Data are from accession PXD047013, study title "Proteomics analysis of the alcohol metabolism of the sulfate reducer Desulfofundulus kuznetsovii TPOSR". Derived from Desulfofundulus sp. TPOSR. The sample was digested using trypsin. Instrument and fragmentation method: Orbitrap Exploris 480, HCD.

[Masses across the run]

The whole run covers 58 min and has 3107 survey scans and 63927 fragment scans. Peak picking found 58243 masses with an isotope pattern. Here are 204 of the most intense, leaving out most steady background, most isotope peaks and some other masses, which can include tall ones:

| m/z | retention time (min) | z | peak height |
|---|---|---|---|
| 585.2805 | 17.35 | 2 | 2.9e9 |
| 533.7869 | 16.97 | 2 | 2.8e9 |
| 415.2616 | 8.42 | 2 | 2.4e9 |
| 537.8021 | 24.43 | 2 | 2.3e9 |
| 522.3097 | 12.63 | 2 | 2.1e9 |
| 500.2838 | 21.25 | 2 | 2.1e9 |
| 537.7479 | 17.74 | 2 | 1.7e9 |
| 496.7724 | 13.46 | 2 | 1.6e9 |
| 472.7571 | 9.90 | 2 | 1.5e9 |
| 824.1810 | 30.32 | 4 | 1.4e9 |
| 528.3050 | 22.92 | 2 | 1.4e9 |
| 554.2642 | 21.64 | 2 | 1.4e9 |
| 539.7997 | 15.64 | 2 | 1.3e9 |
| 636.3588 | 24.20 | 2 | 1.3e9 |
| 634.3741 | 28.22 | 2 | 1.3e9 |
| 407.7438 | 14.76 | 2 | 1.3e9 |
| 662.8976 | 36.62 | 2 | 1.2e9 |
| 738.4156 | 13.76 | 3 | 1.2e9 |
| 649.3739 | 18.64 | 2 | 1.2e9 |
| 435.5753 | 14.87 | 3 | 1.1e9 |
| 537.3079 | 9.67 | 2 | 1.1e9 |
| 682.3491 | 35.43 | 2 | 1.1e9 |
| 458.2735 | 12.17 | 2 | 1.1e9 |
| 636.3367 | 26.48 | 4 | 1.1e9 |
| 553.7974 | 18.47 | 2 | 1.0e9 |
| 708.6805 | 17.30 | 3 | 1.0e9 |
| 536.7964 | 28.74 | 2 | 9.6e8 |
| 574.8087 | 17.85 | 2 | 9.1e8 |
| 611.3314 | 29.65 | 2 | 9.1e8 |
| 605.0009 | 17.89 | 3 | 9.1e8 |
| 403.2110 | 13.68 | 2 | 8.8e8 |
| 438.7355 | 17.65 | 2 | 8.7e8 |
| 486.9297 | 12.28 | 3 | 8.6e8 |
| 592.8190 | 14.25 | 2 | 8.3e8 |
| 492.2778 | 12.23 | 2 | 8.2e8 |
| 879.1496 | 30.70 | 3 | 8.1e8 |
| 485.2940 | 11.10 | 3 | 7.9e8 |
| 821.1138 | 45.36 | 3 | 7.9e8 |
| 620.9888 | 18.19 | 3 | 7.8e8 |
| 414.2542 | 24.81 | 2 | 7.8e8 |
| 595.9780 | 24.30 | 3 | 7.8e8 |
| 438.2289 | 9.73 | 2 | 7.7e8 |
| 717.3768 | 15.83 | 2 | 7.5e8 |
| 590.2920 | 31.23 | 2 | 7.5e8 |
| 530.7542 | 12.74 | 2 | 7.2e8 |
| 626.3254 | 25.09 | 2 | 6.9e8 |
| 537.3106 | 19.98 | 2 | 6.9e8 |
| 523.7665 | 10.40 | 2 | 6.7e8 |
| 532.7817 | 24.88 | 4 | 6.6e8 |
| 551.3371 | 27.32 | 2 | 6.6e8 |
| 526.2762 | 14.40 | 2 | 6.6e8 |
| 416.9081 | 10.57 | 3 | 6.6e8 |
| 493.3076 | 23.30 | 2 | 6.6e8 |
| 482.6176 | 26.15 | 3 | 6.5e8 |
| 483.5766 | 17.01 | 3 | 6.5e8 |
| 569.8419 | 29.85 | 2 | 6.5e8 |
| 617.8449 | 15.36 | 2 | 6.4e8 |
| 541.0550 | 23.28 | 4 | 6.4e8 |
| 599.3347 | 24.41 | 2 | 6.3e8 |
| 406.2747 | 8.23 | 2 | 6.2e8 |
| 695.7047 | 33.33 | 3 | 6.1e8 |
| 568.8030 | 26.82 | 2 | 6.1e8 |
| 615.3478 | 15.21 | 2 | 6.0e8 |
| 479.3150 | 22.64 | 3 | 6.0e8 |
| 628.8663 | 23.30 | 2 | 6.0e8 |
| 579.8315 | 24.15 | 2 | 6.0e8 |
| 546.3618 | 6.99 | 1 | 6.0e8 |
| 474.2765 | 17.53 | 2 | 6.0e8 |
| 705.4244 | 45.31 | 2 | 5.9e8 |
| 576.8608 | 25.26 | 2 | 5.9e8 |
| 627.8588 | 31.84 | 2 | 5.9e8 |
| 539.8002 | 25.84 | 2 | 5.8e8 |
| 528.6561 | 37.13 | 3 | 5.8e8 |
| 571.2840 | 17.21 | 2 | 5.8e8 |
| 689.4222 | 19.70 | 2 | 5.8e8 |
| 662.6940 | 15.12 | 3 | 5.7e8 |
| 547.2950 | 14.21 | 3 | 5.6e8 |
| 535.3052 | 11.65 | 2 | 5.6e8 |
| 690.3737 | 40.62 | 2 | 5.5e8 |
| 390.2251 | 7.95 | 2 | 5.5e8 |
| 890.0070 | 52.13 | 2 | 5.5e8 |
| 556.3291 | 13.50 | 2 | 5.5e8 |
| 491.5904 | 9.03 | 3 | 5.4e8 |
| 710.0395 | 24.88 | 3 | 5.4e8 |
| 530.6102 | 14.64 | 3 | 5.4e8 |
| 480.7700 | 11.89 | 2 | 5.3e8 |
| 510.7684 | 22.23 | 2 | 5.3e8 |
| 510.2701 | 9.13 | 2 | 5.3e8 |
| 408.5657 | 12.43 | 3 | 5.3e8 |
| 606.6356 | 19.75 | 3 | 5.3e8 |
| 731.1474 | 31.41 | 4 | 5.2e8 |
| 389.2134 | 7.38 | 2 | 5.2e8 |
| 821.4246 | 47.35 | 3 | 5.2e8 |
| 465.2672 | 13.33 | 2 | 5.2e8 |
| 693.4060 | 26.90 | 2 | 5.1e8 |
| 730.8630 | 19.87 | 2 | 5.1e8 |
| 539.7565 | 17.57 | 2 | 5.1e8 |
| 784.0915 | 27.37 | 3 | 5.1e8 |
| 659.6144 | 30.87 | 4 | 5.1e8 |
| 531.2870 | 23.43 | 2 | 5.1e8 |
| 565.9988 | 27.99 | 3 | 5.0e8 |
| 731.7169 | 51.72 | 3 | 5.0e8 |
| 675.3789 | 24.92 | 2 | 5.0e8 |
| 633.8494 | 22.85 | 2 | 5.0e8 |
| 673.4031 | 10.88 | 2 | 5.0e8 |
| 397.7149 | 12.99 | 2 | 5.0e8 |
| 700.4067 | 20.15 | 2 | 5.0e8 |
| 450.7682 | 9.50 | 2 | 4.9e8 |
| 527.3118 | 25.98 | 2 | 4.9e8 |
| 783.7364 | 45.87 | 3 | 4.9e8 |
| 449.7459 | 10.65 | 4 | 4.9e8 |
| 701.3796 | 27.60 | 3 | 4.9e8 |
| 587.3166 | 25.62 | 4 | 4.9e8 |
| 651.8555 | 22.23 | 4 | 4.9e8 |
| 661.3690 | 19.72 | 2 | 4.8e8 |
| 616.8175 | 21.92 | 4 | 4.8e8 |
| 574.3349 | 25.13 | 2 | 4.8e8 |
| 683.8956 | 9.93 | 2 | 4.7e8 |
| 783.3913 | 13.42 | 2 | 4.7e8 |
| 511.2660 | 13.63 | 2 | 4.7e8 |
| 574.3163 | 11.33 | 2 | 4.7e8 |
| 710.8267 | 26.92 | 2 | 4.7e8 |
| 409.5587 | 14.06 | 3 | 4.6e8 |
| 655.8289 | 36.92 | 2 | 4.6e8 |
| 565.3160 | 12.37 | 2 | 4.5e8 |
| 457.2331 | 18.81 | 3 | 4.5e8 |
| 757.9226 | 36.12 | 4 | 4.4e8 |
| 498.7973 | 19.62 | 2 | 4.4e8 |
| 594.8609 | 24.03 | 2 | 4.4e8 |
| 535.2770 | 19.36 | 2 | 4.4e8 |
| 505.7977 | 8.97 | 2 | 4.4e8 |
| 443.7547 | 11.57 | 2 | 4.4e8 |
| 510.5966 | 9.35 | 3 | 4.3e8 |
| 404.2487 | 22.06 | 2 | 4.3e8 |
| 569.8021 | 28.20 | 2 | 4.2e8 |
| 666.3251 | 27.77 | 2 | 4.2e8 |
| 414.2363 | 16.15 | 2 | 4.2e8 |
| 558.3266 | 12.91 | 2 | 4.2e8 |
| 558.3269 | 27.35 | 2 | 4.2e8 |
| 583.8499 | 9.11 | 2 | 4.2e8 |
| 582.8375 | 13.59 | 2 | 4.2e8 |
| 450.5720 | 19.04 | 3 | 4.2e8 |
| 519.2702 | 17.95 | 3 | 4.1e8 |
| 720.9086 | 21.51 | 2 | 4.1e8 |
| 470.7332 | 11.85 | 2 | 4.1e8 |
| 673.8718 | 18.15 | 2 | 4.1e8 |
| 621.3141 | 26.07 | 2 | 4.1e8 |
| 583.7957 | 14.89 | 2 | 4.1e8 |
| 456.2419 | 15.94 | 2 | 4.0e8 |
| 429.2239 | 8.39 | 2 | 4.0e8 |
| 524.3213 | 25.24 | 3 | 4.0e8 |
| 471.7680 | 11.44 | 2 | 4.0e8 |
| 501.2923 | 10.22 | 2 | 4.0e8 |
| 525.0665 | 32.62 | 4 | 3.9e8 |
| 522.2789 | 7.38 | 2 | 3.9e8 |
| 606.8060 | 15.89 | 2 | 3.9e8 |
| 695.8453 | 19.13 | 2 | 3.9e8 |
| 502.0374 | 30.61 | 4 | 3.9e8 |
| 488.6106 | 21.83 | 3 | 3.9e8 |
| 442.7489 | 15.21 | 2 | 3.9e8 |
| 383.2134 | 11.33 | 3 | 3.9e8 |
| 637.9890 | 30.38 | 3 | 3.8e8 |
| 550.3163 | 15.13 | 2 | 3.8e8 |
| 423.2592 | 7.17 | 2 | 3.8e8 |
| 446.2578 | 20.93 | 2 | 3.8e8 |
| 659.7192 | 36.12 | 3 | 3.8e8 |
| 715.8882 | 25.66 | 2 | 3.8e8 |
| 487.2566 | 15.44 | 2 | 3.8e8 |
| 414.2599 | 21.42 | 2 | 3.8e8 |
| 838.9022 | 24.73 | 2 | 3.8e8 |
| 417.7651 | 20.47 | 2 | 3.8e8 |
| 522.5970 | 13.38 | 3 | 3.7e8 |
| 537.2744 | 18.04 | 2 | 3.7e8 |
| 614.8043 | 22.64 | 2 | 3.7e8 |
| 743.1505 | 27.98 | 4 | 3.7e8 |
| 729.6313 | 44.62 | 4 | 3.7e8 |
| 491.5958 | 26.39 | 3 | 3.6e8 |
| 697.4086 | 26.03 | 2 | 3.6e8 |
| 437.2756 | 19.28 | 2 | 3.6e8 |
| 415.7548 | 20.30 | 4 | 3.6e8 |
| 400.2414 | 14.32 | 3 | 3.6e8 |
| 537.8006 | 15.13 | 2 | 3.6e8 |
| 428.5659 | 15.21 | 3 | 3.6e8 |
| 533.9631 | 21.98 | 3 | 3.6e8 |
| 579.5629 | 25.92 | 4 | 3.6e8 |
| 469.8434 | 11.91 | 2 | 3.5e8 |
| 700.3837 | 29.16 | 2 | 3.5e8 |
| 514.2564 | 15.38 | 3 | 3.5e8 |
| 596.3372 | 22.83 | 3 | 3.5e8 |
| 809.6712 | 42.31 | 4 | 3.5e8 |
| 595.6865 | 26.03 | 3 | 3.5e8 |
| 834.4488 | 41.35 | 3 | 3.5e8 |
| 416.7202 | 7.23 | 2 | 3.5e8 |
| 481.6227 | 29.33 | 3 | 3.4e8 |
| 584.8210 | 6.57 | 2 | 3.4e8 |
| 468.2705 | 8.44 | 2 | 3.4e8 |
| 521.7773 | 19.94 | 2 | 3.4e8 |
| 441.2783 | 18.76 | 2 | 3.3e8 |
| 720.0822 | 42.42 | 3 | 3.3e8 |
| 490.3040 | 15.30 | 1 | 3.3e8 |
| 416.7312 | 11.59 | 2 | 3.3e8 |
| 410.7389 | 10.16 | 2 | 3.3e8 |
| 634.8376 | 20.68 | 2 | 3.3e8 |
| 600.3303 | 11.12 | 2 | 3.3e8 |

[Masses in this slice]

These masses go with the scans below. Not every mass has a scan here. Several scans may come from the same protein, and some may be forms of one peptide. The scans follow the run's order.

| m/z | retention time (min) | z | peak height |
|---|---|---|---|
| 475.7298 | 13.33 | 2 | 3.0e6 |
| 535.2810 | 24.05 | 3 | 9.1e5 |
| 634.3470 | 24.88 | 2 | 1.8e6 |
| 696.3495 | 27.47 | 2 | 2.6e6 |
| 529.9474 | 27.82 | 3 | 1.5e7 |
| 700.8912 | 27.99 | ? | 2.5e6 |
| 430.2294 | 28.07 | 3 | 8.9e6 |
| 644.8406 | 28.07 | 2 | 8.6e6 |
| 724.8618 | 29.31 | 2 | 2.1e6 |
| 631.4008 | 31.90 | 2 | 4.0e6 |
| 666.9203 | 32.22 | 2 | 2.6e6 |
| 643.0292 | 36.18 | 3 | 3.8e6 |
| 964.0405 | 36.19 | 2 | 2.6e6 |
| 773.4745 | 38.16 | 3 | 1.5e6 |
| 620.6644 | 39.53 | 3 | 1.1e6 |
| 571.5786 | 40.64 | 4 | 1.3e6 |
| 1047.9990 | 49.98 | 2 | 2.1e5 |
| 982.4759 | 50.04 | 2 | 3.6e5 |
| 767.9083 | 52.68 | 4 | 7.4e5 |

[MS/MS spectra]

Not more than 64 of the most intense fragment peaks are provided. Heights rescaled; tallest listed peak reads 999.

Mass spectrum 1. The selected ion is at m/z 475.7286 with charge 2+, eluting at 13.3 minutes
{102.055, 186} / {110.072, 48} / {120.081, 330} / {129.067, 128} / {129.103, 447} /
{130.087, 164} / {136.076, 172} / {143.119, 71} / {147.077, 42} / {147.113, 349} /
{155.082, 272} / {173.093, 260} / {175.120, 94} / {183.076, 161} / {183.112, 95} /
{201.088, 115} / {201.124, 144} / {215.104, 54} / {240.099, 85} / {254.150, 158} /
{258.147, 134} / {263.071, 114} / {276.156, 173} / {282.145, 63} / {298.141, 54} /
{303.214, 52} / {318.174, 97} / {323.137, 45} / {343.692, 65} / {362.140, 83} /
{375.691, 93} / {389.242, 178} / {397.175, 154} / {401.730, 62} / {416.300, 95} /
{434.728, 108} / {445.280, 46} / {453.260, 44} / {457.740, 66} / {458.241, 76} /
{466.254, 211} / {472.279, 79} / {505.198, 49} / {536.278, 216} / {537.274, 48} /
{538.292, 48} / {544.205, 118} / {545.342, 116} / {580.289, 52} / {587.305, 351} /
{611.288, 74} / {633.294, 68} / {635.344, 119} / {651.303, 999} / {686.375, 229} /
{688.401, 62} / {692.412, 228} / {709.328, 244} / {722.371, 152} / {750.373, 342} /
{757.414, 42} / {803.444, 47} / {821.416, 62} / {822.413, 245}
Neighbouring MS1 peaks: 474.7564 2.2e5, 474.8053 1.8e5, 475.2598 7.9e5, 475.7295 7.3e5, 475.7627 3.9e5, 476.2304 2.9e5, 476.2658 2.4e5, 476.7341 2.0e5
Call: EAVDM(+15.99)LEK
Conf.: very high
Source protein: N5-carboxyaminoimidazole ribonucleotide mutase (purE, A0A1M6IVV6, Desulfofundulus thermosubterraneus)
Ions assigned: 147.113 = y1 +K; 276.156 = y2 +E; 389.242 = y3 +L; 536.278 = y4 +M(+15.99); 651.303 = y5 +D; 750.373 = y6 +V; 375.691 = y6++; 821.416 = y7 +A; 201.088 = b2 +EA; 129.103 = y1-H2O; 130.087 = y1-NH3; 258.147 = y2-H2O; 472.279 = y4-CH4SO; 587.305 = y5-CH4SO; 633.294 = y5-H2O; 686.375 = y6-CH4SO; 343.692 = y6-CH4SO++; 757.414 = y7-CH4SO; 183.076 = b2-H2O; 282.145 = b3-H2O; 397.175 = b4-H2O; 544.205 = b5-H2O; 102.055 = a1; 173.093 = a2; 215.104 = int(VD); 263.071 = int(DM(+15.99)); 362.140 = int(VDM(+15.99)); 505.198 = int(DM(+15.99)LE)

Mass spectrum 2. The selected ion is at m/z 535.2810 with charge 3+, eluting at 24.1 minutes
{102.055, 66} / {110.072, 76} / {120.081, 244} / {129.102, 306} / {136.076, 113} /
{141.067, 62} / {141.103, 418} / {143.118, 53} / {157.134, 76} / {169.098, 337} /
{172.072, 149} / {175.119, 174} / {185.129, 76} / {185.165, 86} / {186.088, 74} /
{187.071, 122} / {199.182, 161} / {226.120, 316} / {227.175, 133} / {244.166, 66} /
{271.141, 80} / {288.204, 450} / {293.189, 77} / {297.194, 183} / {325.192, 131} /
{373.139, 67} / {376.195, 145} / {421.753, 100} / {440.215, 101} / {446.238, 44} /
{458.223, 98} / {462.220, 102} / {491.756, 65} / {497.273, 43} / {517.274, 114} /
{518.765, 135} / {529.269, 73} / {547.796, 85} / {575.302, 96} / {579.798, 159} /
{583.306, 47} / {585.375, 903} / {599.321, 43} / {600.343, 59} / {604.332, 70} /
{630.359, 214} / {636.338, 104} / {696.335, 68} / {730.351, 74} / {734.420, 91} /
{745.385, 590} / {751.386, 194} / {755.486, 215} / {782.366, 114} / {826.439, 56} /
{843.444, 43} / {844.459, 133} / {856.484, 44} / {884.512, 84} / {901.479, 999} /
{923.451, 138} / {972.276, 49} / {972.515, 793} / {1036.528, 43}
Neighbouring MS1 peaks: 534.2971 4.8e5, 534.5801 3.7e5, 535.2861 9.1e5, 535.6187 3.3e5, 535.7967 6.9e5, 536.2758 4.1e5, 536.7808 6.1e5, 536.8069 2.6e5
Call: GGAFLTGWM(+15.99)LHNKR
Conf.: high
Source protein: a variant or close relative of Phosphomethylpyrimidine synthase (SAMN02745219_03345, A0A1M6M783, Desulfofundulus thermosubterraneus)
Ions assigned: 175.119 = y1 +R; 529.269 = y8++; 579.798 = y9++ +T; 636.338 = y10++ +L; 745.385 = y12++ +AF; 186.088 = b3 +GGA; 446.238 = b5 +FL; 497.273 = y8-CH4SO++; 547.796 = y9-CH4SO++; 110.072 = immonium H; 120.081 = immonium F

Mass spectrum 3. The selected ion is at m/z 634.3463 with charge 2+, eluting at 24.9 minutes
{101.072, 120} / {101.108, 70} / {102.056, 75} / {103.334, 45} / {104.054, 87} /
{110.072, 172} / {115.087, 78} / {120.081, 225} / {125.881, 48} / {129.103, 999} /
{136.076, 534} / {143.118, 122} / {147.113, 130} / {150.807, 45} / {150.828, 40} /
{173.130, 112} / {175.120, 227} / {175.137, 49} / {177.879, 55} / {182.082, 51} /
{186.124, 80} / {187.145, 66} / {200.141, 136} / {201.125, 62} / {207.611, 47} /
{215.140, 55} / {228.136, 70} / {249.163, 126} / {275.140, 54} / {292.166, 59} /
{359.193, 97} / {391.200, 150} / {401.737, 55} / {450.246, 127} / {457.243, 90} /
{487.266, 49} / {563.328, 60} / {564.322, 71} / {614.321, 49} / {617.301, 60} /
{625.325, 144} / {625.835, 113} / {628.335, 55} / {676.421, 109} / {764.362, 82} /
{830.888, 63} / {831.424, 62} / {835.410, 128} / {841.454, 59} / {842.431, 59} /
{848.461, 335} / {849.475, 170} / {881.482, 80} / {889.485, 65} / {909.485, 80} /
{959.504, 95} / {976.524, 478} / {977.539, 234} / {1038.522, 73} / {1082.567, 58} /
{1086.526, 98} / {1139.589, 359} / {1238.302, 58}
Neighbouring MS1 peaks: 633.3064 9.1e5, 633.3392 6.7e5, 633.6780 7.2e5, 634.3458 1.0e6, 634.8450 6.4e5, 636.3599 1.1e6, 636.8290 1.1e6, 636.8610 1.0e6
Call: KYQGDLIGAFR
Conf.: very high
Source protein: 1,4-alpha-glucan branching enzyme (SAMN02745219_00624, A0A1M6CBA7, Desulfofundulus thermosubterraneus)
Ions assigned: 175.120 = y1 +R; 450.246 = y4 +GAF; 563.328 = y5 +I; 676.421 = y6 +L; 848.461 = y8 +GD; 976.524 = y9 +Q; 1139.589 = y10 +Y; 292.166 = b2 +KY; 831.424 = y8-NH3; 959.504 = y9-NH3; 275.140 = b2-NH3; 101.108 = a1; 625.835 = prec-NH3++; 101.072 = immonium Q; 120.081 = immonium F; 136.076 = immonium Y

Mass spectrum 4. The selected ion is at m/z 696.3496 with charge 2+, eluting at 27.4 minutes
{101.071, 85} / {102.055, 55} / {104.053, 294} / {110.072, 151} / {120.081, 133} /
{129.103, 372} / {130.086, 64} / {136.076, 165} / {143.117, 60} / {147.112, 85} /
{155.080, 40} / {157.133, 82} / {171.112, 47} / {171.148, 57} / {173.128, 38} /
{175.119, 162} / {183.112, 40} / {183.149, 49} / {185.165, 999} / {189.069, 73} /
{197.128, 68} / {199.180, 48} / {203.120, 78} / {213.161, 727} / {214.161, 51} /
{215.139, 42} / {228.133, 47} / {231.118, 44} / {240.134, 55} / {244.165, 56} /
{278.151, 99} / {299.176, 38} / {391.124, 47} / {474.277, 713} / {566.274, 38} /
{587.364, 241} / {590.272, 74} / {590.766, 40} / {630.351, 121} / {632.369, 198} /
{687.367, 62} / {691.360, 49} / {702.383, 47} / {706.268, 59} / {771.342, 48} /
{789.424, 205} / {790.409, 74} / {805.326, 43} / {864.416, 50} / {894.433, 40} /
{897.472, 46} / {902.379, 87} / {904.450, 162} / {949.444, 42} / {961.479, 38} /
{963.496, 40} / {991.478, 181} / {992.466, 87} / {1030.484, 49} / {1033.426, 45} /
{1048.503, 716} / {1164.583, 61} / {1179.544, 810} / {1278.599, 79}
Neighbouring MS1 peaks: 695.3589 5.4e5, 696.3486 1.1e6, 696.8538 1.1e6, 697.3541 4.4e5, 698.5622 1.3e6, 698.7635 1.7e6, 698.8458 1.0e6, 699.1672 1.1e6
Call: IVMGSDSDLPVMK
Conf.: very high
Source protein: N5-carboxyaminoimidazole ribonucleotide mutase (purE, A0A1M6IVV6, Desulfofundulus thermosubterraneus)
Ions assigned: 147.112 = y1 +K; 278.151 = y2 +M; 474.277 = y4 +PV; 587.364 = y5 +L; 702.383 = y6 +D; 789.424 = y7 +S; 904.450 = y8 +D; 991.478 = y9 +S; 1048.503 = y10 +G; 1179.544 = y11 +M; 590.272 = y11++; 1278.599 = y12 +V; 213.161 = b2 +IV; 805.326 = b8; 129.103 = y1-H2O; 130.086 = y1-NH3; 1030.484 = y10-H2O; 185.165 = a2; 189.069 = int(MG); 197.128 = int(PV); 203.120 = int(VM-CO); 231.118 = int(VM); 104.053 = immonium M

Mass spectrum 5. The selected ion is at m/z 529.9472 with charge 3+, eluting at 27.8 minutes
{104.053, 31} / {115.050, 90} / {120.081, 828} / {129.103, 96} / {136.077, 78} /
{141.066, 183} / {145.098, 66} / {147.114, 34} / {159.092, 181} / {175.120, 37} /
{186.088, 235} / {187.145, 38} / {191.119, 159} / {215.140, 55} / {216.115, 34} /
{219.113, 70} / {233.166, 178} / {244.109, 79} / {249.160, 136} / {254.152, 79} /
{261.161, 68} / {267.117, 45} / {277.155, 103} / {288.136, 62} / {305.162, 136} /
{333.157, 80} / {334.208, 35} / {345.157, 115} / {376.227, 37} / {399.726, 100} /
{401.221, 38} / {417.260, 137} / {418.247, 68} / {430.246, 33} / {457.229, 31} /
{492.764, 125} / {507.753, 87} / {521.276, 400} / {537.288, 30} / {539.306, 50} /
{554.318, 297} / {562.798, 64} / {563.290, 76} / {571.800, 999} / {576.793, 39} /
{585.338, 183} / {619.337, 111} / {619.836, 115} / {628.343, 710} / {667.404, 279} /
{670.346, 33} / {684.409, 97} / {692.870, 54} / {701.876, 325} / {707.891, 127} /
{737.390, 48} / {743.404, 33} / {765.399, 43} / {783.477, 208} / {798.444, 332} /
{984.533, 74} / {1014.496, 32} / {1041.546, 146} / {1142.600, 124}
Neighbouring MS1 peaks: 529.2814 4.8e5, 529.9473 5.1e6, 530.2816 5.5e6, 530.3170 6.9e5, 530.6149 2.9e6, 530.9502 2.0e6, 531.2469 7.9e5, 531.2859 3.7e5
Against scan 2, this peptide measures about 16.00 Da lighter. Shared peaks include scan 2's b3 and y1. Shifted by that mass, divided by the ion's charge: scan 2's y8++ to 521.276, y9++ to 571.800, y10++ to 628.343, y12++ to 737.390.
Call: GGAFLTGWMLHNKR
Conf.: very high
Source protein: a variant or close relative of Phosphomethylpyrimidine synthase (SAMN02745219_03345, A0A1M6M783, Desulfofundulus thermosubterraneus)
Ions assigned: 175.120 = y1 +R; 417.260 = y3 +NK; 554.318 = y4 +H; 667.404 = y5 +L; 334.208 = y5++; 798.444 = y6 +M; 399.726 = y6++; 984.533 = y7 +W; 492.764 = y7++; 1041.546 = y8 +G; 521.276 = y8++; 1142.600 = y9 +T; 571.800 = y9++; 628.343 = y10++ +L; 701.876 = y11++ +F; 737.390 = y12++ +A; 115.050 = b2 +GG; 186.088 = b3 +A; 333.157 = b4 +F; 537.288 = y4-NH3; 562.798 = y9-H2O++; 563.290 = y9-NH3++; 619.337 = y10-H2O++; 619.836 = y10-NH3++; 692.870 = y11-H2O++; 305.162 = a4; 187.145 = int(LT-CO); 191.119 = int(AF-CO); 215.140 = int(LT); 216.115 = int(GW-CO); 219.113 = int(AF); 233.166 = int(FL-CO); 244.109 = int(GW); 261.161 = int(FL); 345.157 = int(TGW); 104.053 = immonium M; 120.081 = immonium F; 159.092 = immonium W

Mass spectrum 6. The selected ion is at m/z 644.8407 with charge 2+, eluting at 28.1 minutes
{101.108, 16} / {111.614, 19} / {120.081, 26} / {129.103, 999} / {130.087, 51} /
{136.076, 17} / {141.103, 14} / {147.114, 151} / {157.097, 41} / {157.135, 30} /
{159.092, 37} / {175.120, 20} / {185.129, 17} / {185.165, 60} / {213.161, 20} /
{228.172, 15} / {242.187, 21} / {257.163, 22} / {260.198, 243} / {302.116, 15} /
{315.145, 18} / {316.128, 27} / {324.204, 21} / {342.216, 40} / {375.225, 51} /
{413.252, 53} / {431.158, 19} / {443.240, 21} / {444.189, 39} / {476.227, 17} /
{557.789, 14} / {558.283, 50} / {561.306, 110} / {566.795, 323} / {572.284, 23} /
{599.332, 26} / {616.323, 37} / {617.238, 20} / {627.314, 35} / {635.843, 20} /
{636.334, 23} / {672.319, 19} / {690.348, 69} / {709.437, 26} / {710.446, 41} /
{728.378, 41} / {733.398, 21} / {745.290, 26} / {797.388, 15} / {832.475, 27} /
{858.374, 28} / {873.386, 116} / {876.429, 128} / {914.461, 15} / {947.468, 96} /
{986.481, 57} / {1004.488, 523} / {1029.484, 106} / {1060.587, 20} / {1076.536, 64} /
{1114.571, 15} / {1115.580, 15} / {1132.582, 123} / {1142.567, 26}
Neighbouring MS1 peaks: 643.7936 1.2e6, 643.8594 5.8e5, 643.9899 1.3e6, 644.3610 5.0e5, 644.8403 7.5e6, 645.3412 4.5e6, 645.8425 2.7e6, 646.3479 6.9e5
Call: GVKGAWEWDLK
Conf.: very high
Source protein: Phosphomethylpyrimidine synthase (SAMN02745219_03345, A0A1M6M783, Desulfofundulus thermosubterraneus)
Ions assigned: 147.114 = y1 +K; 260.198 = y2 +L; 375.225 = y3 +D; 561.306 = y4 +W; 690.348 = y5 +E; 876.429 = y6 +W; 947.468 = y7 +A; 1004.488 = y8 +G; 1132.582 = y9 +K; 566.795 = y9++; 616.323 = y10++ +V; 157.097 = b2 +GV; 342.216 = b4 +KG; 413.252 = b5 +A; 599.332 = b6 +W; 728.378 = b7 +E; 914.461 = b8 +W; 1029.484 = b9 +D; 1142.567 = b10 +L; 130.087 = y1-NH3; 242.187 = y2-H2O; 986.481 = y8-H2O; 1114.571 = y9-H2O; 557.789 = y9-H2O++; 558.283 = y9-NH3++; 324.204 = b4-H2O; 129.103 = a2; 636.334 = prec-NH3++; 228.172 = int(VK); 257.163 = int(KGA); 302.116 = int(WD); 315.145 = int(GAW); 316.128 = int(WE); 431.158 = int(EWD); 443.240 = int(KGAW); 444.189 = int(GAWE); 617.238 = int(WEWD); 101.108 = immonium K; 159.092 = immonium W; 1115.580 = y9-H2O M+1

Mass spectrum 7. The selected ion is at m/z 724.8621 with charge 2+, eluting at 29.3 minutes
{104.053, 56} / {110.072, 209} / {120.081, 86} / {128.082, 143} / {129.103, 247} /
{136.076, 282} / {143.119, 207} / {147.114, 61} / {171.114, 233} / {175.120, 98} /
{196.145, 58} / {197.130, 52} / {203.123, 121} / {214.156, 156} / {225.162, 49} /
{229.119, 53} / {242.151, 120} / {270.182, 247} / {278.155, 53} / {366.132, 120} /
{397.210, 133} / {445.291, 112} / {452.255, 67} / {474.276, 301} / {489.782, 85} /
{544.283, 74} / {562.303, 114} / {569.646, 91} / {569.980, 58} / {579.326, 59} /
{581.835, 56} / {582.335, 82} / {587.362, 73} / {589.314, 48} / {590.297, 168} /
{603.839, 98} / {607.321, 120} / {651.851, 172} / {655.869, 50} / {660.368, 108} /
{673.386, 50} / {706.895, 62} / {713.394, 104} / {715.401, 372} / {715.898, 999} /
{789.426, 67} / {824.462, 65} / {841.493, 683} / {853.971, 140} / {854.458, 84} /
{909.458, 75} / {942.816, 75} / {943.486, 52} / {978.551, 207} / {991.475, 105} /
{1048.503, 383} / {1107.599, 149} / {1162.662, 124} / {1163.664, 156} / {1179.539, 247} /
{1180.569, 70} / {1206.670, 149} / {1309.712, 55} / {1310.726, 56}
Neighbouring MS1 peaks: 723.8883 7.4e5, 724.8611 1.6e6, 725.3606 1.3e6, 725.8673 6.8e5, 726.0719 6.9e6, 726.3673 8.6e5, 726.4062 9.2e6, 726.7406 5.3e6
Compared with scan 4, this peptide measures about 57.03 Da heavier. Shared peaks include that scan's y1, y2, y4, y5, y7, y9, y10 and y11. Moved by the same mass: scan 4's b2 to 270.182 (b3 here).
Call: GIVMGSDSDLPVMK
Conf.: very high
Source protein: N5-carboxyaminoimidazole ribonucleotide mutase (purE, A0A1M6IVV6, Desulfofundulus thermosubterraneus)
Ions assigned: 147.114 = y1 +K; 278.155 = y2 +M; 474.276 = y4 +PV; 587.362 = y5 +L; 789.426 = y7 +SD; 991.475 = y9 +SD; 1048.503 = y10 +G; 1179.539 = y11 +M; 171.114 = b2 +GI; 270.182 = b3 +V; 129.103 = y1-H2O; 143.119 = a2; 104.053 = immonium M

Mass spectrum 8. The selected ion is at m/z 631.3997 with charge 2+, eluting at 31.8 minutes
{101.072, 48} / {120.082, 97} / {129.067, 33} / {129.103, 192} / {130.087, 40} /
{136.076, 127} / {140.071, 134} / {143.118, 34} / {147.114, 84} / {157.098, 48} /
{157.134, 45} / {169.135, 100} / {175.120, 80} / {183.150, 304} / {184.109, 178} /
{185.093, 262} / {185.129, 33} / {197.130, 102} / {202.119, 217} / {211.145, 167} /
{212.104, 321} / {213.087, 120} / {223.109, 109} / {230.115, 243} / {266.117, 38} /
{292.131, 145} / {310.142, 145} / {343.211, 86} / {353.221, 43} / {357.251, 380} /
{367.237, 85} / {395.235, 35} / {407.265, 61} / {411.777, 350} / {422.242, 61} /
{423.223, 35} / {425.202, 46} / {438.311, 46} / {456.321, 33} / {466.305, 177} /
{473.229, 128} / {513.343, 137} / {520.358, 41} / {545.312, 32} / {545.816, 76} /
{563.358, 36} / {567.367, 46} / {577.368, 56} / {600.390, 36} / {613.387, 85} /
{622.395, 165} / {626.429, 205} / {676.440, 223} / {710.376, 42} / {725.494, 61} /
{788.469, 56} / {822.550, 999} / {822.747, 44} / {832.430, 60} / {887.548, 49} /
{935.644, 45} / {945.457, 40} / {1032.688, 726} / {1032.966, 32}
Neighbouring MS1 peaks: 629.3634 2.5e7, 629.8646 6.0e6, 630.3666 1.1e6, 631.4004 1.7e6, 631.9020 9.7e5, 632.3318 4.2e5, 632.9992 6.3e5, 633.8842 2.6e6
Call: QTPLPVIGVPIK
Conf.: very high
Source protein: N5-carboxyaminoimidazole ribonucleotide mutase (purE, A0A1M6IVV6, Desulfofundulus thermosubterraneus)
Ions assigned: 147.114 = y1 +K; 357.251 = y3 +PI; 456.321 = y4 +V; 513.343 = y5 +G; 626.429 = y6 +I; 725.494 = y7 +V; 822.550 = y8 +P; 411.777 = y8++; 935.644 = y9 +L; 1032.688 = y10 +P; 567.367 = y11++ +T; 230.115 = b2 +QT; 129.103 = y1-H2O; 130.087 = y1-NH3; 438.311 = y4-H2O; 212.104 = b2-H2O; 213.087 = b2-NH3; 310.142 = b3-NH3; 422.242 = b4-H2O; 423.223 = b4-NH3; 788.469 = b8-H2O; 887.548 = b9-H2O; 101.072 = a1; 202.119 = a2; 622.395 = prec-H2O++; 157.098 = int(GV); 169.135 = int(PV-CO); 183.150 = int(PL-CO); 197.130 = int(PV); 211.145 = int(PL); 367.237 = int(PVIG); 407.265 = int(PLPV); 466.305 = int(PVIGV); 563.358 = int(PVIGVP)

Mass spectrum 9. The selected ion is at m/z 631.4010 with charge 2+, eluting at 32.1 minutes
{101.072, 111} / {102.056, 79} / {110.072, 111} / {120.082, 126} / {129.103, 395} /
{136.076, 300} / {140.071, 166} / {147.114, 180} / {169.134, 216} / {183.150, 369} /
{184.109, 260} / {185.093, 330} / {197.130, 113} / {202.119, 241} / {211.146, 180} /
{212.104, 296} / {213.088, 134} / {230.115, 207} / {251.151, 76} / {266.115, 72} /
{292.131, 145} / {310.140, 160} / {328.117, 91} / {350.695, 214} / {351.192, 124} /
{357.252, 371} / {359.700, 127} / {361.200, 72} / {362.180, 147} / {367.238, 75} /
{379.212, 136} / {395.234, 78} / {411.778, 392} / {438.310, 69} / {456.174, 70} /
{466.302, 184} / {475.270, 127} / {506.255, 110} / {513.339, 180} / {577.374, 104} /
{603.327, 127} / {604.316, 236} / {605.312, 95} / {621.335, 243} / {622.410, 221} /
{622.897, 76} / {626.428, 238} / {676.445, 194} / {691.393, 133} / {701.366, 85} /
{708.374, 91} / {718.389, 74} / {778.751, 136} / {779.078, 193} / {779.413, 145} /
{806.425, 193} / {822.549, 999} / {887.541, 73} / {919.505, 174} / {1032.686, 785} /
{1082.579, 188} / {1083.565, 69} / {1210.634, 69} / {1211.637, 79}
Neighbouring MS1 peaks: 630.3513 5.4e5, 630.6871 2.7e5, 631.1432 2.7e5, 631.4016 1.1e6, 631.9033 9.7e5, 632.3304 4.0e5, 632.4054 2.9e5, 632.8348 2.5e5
Same precursor as scan 8 and at about the same time. Shared peaks include scan 8's b2, y1, y3, y5, y6, y8, y8++ and y10.
Call: QTPLPVIGVPIK
Conf.: very high
Source protein: N5-carboxyaminoimidazole ribonucleotide mutase (purE, A0A1M6IVV6, Desulfofundulus thermosubterraneus)
Ions assigned: 147.114 = y1 +K; 357.252 = y3 +PI; 513.339 = y5 +GV; 626.428 = y6 +I; 822.549 = y8 +PV; 411.778 = y8++; 1032.686 = y10 +PL; 230.115 = b2 +QT; 129.103 = y1-H2O; 438.310 = y4-H2O; 212.104 = b2-H2O; 213.088 = b2-NH3; 310.140 = b3-NH3; 887.541 = b9-H2O; 101.072 = a1; 202.119 = a2; 367.238 = int(PVIG); 466.302 = int(PVIGV); 577.374 = int(PLPVIG)

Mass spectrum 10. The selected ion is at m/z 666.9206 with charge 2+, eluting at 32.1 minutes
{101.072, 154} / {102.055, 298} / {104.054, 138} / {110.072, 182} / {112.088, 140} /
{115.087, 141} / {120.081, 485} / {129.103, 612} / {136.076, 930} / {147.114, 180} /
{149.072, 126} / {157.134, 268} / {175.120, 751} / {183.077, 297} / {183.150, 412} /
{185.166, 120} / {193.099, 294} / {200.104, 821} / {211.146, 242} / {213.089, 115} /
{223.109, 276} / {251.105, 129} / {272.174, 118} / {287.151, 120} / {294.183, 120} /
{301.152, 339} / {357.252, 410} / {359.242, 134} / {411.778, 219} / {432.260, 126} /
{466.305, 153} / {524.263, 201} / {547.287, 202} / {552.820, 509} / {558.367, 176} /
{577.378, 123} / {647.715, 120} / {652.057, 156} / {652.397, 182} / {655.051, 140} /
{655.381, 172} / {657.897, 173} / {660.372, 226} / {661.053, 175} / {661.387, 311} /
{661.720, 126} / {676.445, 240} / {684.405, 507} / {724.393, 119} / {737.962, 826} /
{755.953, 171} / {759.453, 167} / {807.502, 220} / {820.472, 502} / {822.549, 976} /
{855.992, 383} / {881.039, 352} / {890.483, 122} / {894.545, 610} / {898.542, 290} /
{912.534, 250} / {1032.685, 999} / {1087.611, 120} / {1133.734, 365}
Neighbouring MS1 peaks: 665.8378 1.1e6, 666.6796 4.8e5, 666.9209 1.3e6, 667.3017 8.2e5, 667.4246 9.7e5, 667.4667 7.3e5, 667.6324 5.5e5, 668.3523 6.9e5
Against scan 9, this peptide measures about 71.04 Da heavier. The peaks in common include scan 9's y1, y3, y8, y8++ and y10. Moved by the same mass: scan 9's b2 to 301.152 (b3 here).
Call: AQTPLPVIGVPIK
Conf.: moderate
Source protein: N5-carboxyaminoimidazole ribonucleotide mutase (purE, A0A1M6IVV6, Desulfofundulus thermosubterraneus), if the peptide is right
Ions assigned: 147.114 = y1 +K; 357.252 = y3 +PI; 822.549 = y8; 411.778 = y8++; 1032.685 = y10 +PL; 1133.734 = y11 +T; 200.104 = b2 +AQ; 301.152 = b3 +T; 129.103 = y1-H2O; 558.367 = y11-H2O++; 183.077 = b2-NH3; 466.305 = int(PVIGV); 577.378 = int(PLPVIG); 101.072 = immonium Q

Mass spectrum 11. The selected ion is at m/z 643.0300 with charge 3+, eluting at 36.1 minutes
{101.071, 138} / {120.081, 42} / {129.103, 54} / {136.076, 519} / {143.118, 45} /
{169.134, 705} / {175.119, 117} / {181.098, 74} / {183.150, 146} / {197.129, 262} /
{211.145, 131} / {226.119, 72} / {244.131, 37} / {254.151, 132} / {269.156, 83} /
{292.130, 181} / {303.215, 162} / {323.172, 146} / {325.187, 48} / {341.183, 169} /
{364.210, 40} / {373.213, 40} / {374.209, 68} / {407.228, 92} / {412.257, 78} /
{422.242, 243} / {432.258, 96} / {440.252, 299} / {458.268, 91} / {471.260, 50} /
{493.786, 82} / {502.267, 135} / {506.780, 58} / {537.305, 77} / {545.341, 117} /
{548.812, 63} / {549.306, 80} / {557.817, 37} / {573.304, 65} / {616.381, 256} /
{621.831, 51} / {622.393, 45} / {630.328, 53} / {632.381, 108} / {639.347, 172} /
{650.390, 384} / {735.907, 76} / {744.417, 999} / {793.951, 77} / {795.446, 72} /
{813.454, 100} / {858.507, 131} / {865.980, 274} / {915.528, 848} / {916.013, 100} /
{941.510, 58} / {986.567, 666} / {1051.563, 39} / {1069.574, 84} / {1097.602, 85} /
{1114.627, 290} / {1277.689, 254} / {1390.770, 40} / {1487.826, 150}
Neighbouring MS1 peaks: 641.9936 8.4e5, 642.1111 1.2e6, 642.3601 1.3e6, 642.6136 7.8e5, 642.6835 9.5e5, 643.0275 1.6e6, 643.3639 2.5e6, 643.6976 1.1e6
Call: PVGSVPIYQAGIEAIEKR
Conf.: very high
Source protein: Phosphomethylpyrimidine synthase (SAMN02745219_03345, A0A1M6M783, Desulfofundulus thermosubterraneus)
Ions assigned: 175.119 = y1 +R; 303.215 = y2 +K; 432.258 = y3 +E; 545.341 = y4 +I; 616.381 = y5 +A; 373.213 = y6++ +E; 858.507 = y7 +I; 915.528 = y8 +G; 458.268 = y8++; 986.567 = y9 +A; 493.786 = y9++; 1114.627 = y10 +Q; 557.817 = y10++; 1277.689 = y11 +Y; 639.347 = y11++; 1390.770 = y12 +I; 1487.826 = y13 +P; 744.417 = y13++; 793.951 = y14++ +V; 865.980 = y16++ +GS; 197.129 = b2 +PV; 254.151 = b3 +G; 341.183 = b4 +S; 440.252 = b5 +V; 537.305 = b6 +P; 650.390 = b7 +I; 813.454 = b8 +Y; 941.510 = b9 +Q; 1069.574 = b11 +AG; 364.210 = y6-H2O++; 1097.602 = y10-NH3; 548.812 = y10-H2O++; 549.306 = y10-NH3++; 735.907 = y13-NH3++; 323.172 = b4-H2O; 422.242 = b5-H2O; 632.381 = b7-H2O; 795.446 = b8-H2O; 1051.563 = b11-H2O; 169.134 = a2; 412.257 = a5; 622.393 = a7; 183.150 = int(PI-CO); 211.145 = int(PI); 226.119 = int(VGS-H2O); 244.131 = int(VGS); 292.130 = int(YQ); 374.209 = int(PIY); 502.267 = int(PIYQ); 573.304 = int(PIYQA); 630.328 = int(PIYQAG); 101.071 = immonium Q; 136.076 = immonium Y

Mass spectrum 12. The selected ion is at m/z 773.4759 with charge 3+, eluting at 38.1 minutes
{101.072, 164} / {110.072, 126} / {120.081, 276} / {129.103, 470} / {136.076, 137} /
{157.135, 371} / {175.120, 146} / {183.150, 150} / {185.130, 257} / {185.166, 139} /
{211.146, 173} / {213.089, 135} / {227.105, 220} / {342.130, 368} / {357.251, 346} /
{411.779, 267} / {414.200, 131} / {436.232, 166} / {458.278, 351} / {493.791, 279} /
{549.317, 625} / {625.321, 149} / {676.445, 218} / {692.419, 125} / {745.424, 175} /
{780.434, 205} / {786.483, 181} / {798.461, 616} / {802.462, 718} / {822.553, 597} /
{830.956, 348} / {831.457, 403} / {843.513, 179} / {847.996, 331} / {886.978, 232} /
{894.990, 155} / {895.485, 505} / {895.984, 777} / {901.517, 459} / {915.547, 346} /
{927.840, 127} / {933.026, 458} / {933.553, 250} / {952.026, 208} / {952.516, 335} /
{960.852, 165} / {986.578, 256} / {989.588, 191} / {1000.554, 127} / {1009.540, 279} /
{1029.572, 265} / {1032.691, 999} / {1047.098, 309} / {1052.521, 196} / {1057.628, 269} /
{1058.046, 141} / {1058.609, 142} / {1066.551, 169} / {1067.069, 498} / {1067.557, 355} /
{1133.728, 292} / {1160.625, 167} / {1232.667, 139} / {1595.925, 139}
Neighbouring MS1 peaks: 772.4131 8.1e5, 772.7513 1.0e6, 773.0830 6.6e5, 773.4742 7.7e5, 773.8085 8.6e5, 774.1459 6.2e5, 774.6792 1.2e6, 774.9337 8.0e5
Against scan 9, the neutral mass is about 1056.62 Da heavier. The peaks in common include that scan's y3, y8, y8++ and y10.
Call: GVAAHLPGVIAAQTPLPVIGVPIK
Conf.: high
Source protein: N5-carboxyaminoimidazole ribonucleotide mutase (purE, A0A1M6IVV6, Desulfofundulus thermosubterraneus)
Ions assigned: 357.251 = y3 +PIK; 822.553 = y8; 411.779 = y8++; 1032.691 = y10 +PL; 1133.728 = y11 +T; 436.232 = b5; 549.317 = b6 +L; 802.462 = b9 +PGV; 915.547 = b10 +I; 458.278 = b10++; 986.578 = b11 +A; 493.791 = b11++; 1057.628 = b12 +A; 129.103 = a2; 101.072 = immonium Q; 110.072 = immonium H

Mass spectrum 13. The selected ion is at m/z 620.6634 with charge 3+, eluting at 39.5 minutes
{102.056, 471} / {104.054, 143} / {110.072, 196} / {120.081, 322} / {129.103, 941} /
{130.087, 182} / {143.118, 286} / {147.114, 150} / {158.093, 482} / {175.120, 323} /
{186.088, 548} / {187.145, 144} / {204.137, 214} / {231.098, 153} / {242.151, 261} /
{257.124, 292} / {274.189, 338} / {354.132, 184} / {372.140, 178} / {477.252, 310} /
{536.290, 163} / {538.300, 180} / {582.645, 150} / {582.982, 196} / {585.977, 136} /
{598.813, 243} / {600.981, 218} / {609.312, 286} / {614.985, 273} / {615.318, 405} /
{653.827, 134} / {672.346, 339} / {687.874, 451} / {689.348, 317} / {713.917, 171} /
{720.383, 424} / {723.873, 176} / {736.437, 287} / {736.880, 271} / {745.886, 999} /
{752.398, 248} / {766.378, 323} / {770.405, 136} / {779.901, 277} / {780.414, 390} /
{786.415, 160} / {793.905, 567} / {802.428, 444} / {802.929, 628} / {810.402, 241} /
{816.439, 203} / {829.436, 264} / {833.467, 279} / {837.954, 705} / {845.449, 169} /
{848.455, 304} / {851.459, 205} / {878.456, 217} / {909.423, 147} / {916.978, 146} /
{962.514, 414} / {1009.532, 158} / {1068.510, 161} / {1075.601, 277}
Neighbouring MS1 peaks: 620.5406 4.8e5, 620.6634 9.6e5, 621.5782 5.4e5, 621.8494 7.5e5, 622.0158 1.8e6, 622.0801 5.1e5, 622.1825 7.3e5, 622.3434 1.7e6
Call: unassigned

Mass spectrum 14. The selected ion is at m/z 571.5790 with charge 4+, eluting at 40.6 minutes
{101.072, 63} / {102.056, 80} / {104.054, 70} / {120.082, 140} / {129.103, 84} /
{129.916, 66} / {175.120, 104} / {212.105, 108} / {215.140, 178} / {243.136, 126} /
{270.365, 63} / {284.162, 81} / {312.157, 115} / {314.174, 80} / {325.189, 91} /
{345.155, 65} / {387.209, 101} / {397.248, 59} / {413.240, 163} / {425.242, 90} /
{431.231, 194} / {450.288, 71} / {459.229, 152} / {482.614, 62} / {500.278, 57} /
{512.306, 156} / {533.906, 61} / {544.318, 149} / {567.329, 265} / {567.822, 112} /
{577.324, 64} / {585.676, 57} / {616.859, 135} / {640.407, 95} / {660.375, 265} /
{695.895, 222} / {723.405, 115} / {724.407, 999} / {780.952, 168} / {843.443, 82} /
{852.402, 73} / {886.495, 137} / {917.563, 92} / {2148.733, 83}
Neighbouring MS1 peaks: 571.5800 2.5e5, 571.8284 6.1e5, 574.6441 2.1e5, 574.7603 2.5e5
Call: no peptide assigned

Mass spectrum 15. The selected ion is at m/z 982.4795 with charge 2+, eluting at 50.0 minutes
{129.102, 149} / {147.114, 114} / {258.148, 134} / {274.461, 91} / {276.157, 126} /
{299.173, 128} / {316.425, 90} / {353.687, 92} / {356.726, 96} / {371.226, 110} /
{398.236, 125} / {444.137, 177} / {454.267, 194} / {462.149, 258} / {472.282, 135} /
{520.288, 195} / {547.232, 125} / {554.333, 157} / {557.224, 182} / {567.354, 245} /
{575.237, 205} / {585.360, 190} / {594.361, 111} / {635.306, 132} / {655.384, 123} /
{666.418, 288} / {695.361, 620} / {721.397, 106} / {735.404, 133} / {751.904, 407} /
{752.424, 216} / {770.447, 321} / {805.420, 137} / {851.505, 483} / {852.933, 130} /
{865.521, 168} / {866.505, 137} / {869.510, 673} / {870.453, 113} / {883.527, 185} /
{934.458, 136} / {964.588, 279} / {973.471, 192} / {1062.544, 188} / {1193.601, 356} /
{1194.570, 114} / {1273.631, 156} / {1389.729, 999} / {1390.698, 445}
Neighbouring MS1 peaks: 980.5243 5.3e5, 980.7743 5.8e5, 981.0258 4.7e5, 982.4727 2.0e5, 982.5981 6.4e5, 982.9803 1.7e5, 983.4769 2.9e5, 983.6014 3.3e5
Call: GSDSDLPVMKEAVDMLEK
Conf.: very high
Source protein: N5-carboxyaminoimidazole ribonucleotide mutase (purE, A0A1M6IVV6, Desulfofundulus thermosubterraneus)
Ions assigned: 147.114 = y1 +K; 276.157 = y2 +E; 520.288 = y4 +ML; 635.306 = y5 +D; 805.420 = y7 +AV; 934.458 = y8 +E; 1062.544 = y9 +K; 1193.601 = y10 +M; 1389.729 = y12 +PV; 695.361 = y12++; 751.904 = y13++ +L; 852.933 = y15++ +SD; 462.149 = b5; 575.237 = b6 +L; 129.102 = y1-H2O; 258.148 = y2-H2O; 371.226 = y3-H2O; 444.137 = b5-H2O; 557.224 = b6-H2O; 973.471 = prec-H2O++

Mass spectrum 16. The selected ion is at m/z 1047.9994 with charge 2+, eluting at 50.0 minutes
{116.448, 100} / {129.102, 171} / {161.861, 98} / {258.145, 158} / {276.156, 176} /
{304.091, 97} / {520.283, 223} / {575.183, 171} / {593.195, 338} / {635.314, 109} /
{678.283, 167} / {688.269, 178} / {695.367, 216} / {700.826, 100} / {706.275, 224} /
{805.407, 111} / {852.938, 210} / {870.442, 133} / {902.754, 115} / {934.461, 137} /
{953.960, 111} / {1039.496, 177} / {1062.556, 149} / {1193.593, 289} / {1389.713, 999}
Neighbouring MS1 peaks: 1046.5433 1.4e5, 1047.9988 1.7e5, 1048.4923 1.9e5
Against scan 15, the neutral mass is about 131.04 Da heavier. Shared peaks include that scan's y5, y7, y8, y9, y10, y12, y12++ and y15++. Moved by the same mass: that scan's b5 to 593.195 (b6 here), b6 to 706.275 (b7 here).
Call: MGSDSDLPVMKEAVDMLEK
Conf.: very high
Source protein: N5-carboxyaminoimidazole ribonucleotide mutase (purE, A0A1M6IVV6, Desulfofundulus thermosubterraneus)
Ions assigned: 276.156 = y2 +EK; 520.283 = y4 +ML; 635.314 = y5 +D; 805.407 = y7 +AV; 934.461 = y8 +E; 1062.556 = y9 +K; 1193.593 = y10 +M; 1389.713 = y12 +PV; 695.367 = y12++; 852.938 = y15++ +SDL; 953.960 = y17++ +SD; 593.195 = b6; 706.275 = b7 +L; 129.102 = y1-H2O; 258.145 = y2-H2O; 575.183 = b6-H2O; 688.269 = b7-H2O; 678.283 = a7; 1039.496 = prec-NH3++

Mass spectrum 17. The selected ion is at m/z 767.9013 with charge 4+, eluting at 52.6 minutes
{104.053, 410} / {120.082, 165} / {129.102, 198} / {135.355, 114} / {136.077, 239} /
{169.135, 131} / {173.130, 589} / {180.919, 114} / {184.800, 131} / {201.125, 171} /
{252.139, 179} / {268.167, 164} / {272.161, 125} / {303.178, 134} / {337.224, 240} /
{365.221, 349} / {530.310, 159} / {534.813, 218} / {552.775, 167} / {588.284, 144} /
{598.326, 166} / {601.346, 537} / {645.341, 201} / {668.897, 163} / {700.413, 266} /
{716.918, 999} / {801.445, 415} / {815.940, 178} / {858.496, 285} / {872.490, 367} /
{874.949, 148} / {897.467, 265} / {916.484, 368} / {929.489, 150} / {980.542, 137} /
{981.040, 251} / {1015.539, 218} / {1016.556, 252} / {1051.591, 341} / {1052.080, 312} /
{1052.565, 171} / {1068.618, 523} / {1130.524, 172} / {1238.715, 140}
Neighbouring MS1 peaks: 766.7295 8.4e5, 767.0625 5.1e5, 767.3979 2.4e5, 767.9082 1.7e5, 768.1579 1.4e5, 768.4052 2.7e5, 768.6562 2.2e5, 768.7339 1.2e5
Call: SGPLSGVDALYSMVQMPPGIPVATVAINGAR
Conf.: high
Source protein: N5-carboxyaminoimidazole ribonucleotide mutase (purE, A0A1M6IVV6, Desulfofundulus thermosubterraneus)
Ions assigned: 303.178 = y3 +GAR; 530.310 = y5 +IN; 601.346 = y6 +A; 700.413 = y7 +V; 801.445 = y8 +T; 872.490 = y9 +A; 1068.618 = y11 +PV; 534.813 = y11++; 1238.715 = y13 +GI; 716.918 = y15++ +PP; 598.326 = b7; 897.467 = b10 +DAL; 1051.591 = y11-NH3; 173.130 = int(LS-CO); 201.125 = int(LS); 268.167 = int(GPL); 272.161 = int(VAT); 365.221 = int(PPGI); 104.053 = immonium M; 136.077 = immonium Y

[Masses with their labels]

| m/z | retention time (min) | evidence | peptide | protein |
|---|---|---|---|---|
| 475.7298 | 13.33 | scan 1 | EAVDM(+15.99)LEK | purE |
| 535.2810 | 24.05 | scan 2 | GGAFLTGWM(+15.99)LHNKR | a variant or close relative of Phosphomethylpyrimidine synthase (A0A1M6M783) |
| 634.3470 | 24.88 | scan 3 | KYQGDLIGAFR | 1,4-alpha-glucan branching enzyme (A0A1M6CBA7) |
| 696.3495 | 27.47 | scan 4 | IVMGSDSDLPVMK | purE |
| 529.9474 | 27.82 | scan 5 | GGAFLTGWMLHNKR | a variant or close relative of Phosphomethylpyrimidine synthase (A0A1M6M783) |
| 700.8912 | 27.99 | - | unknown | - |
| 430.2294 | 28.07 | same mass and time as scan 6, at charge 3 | GVKGAWEWDLK | Phosphomethylpyrimidine synthase (A0A1M6M783) |
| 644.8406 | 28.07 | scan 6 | GVKGAWEWDLK | Phosphomethylpyrimidine synthase (A0A1M6M783) |
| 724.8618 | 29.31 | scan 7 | GIVMGSDSDLPVMK | purE |
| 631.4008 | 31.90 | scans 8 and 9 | QTPLPVIGVPIK | purE |
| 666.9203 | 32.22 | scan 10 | AQTPLPVIGVPIK (uncertain) | purE, if the peptide is right |
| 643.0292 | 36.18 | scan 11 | PVGSVPIYQAGIEAIEKR | Phosphomethylpyrimidine synthase (A0A1M6M783) |
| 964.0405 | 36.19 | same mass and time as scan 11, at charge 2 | PVGSVPIYQAGIEAIEKR | Phosphomethylpyrimidine synthase (A0A1M6M783) |
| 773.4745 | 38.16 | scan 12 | GVAAHLPGVIAAQTPLPVIGVPIK | purE |
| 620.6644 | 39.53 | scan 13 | unknown | - |
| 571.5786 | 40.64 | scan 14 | unknown | - |
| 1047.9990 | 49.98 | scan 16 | MGSDSDLPVMKEAVDMLEK | purE |
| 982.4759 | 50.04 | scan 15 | GSDSDLPVMKEAVDMLEK | purE |
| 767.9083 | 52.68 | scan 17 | SGPLSGVDALYSMVQMPPGIPVATVAINGAR | purE |

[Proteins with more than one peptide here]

- Scans 1, 4, 7, 8, 9, 12, 15, 16 and 17: 8 peptides of N5-carboxyaminoimidazole ribonucleotide mutase (purE, A0A1M6IVV6, Desulfofundulus thermosubterraneus). These scans cover residues 7-28 and 67-121 of its 177 residues. Scan 10 may belong here too.
- Scans 2, 5, 6 and 11: 3 peptides of Phosphomethylpyrimidine synthase (SAMN02745219_03345, A0A1M6M783, Desulfofundulus thermosubterraneus) or of its close relatives.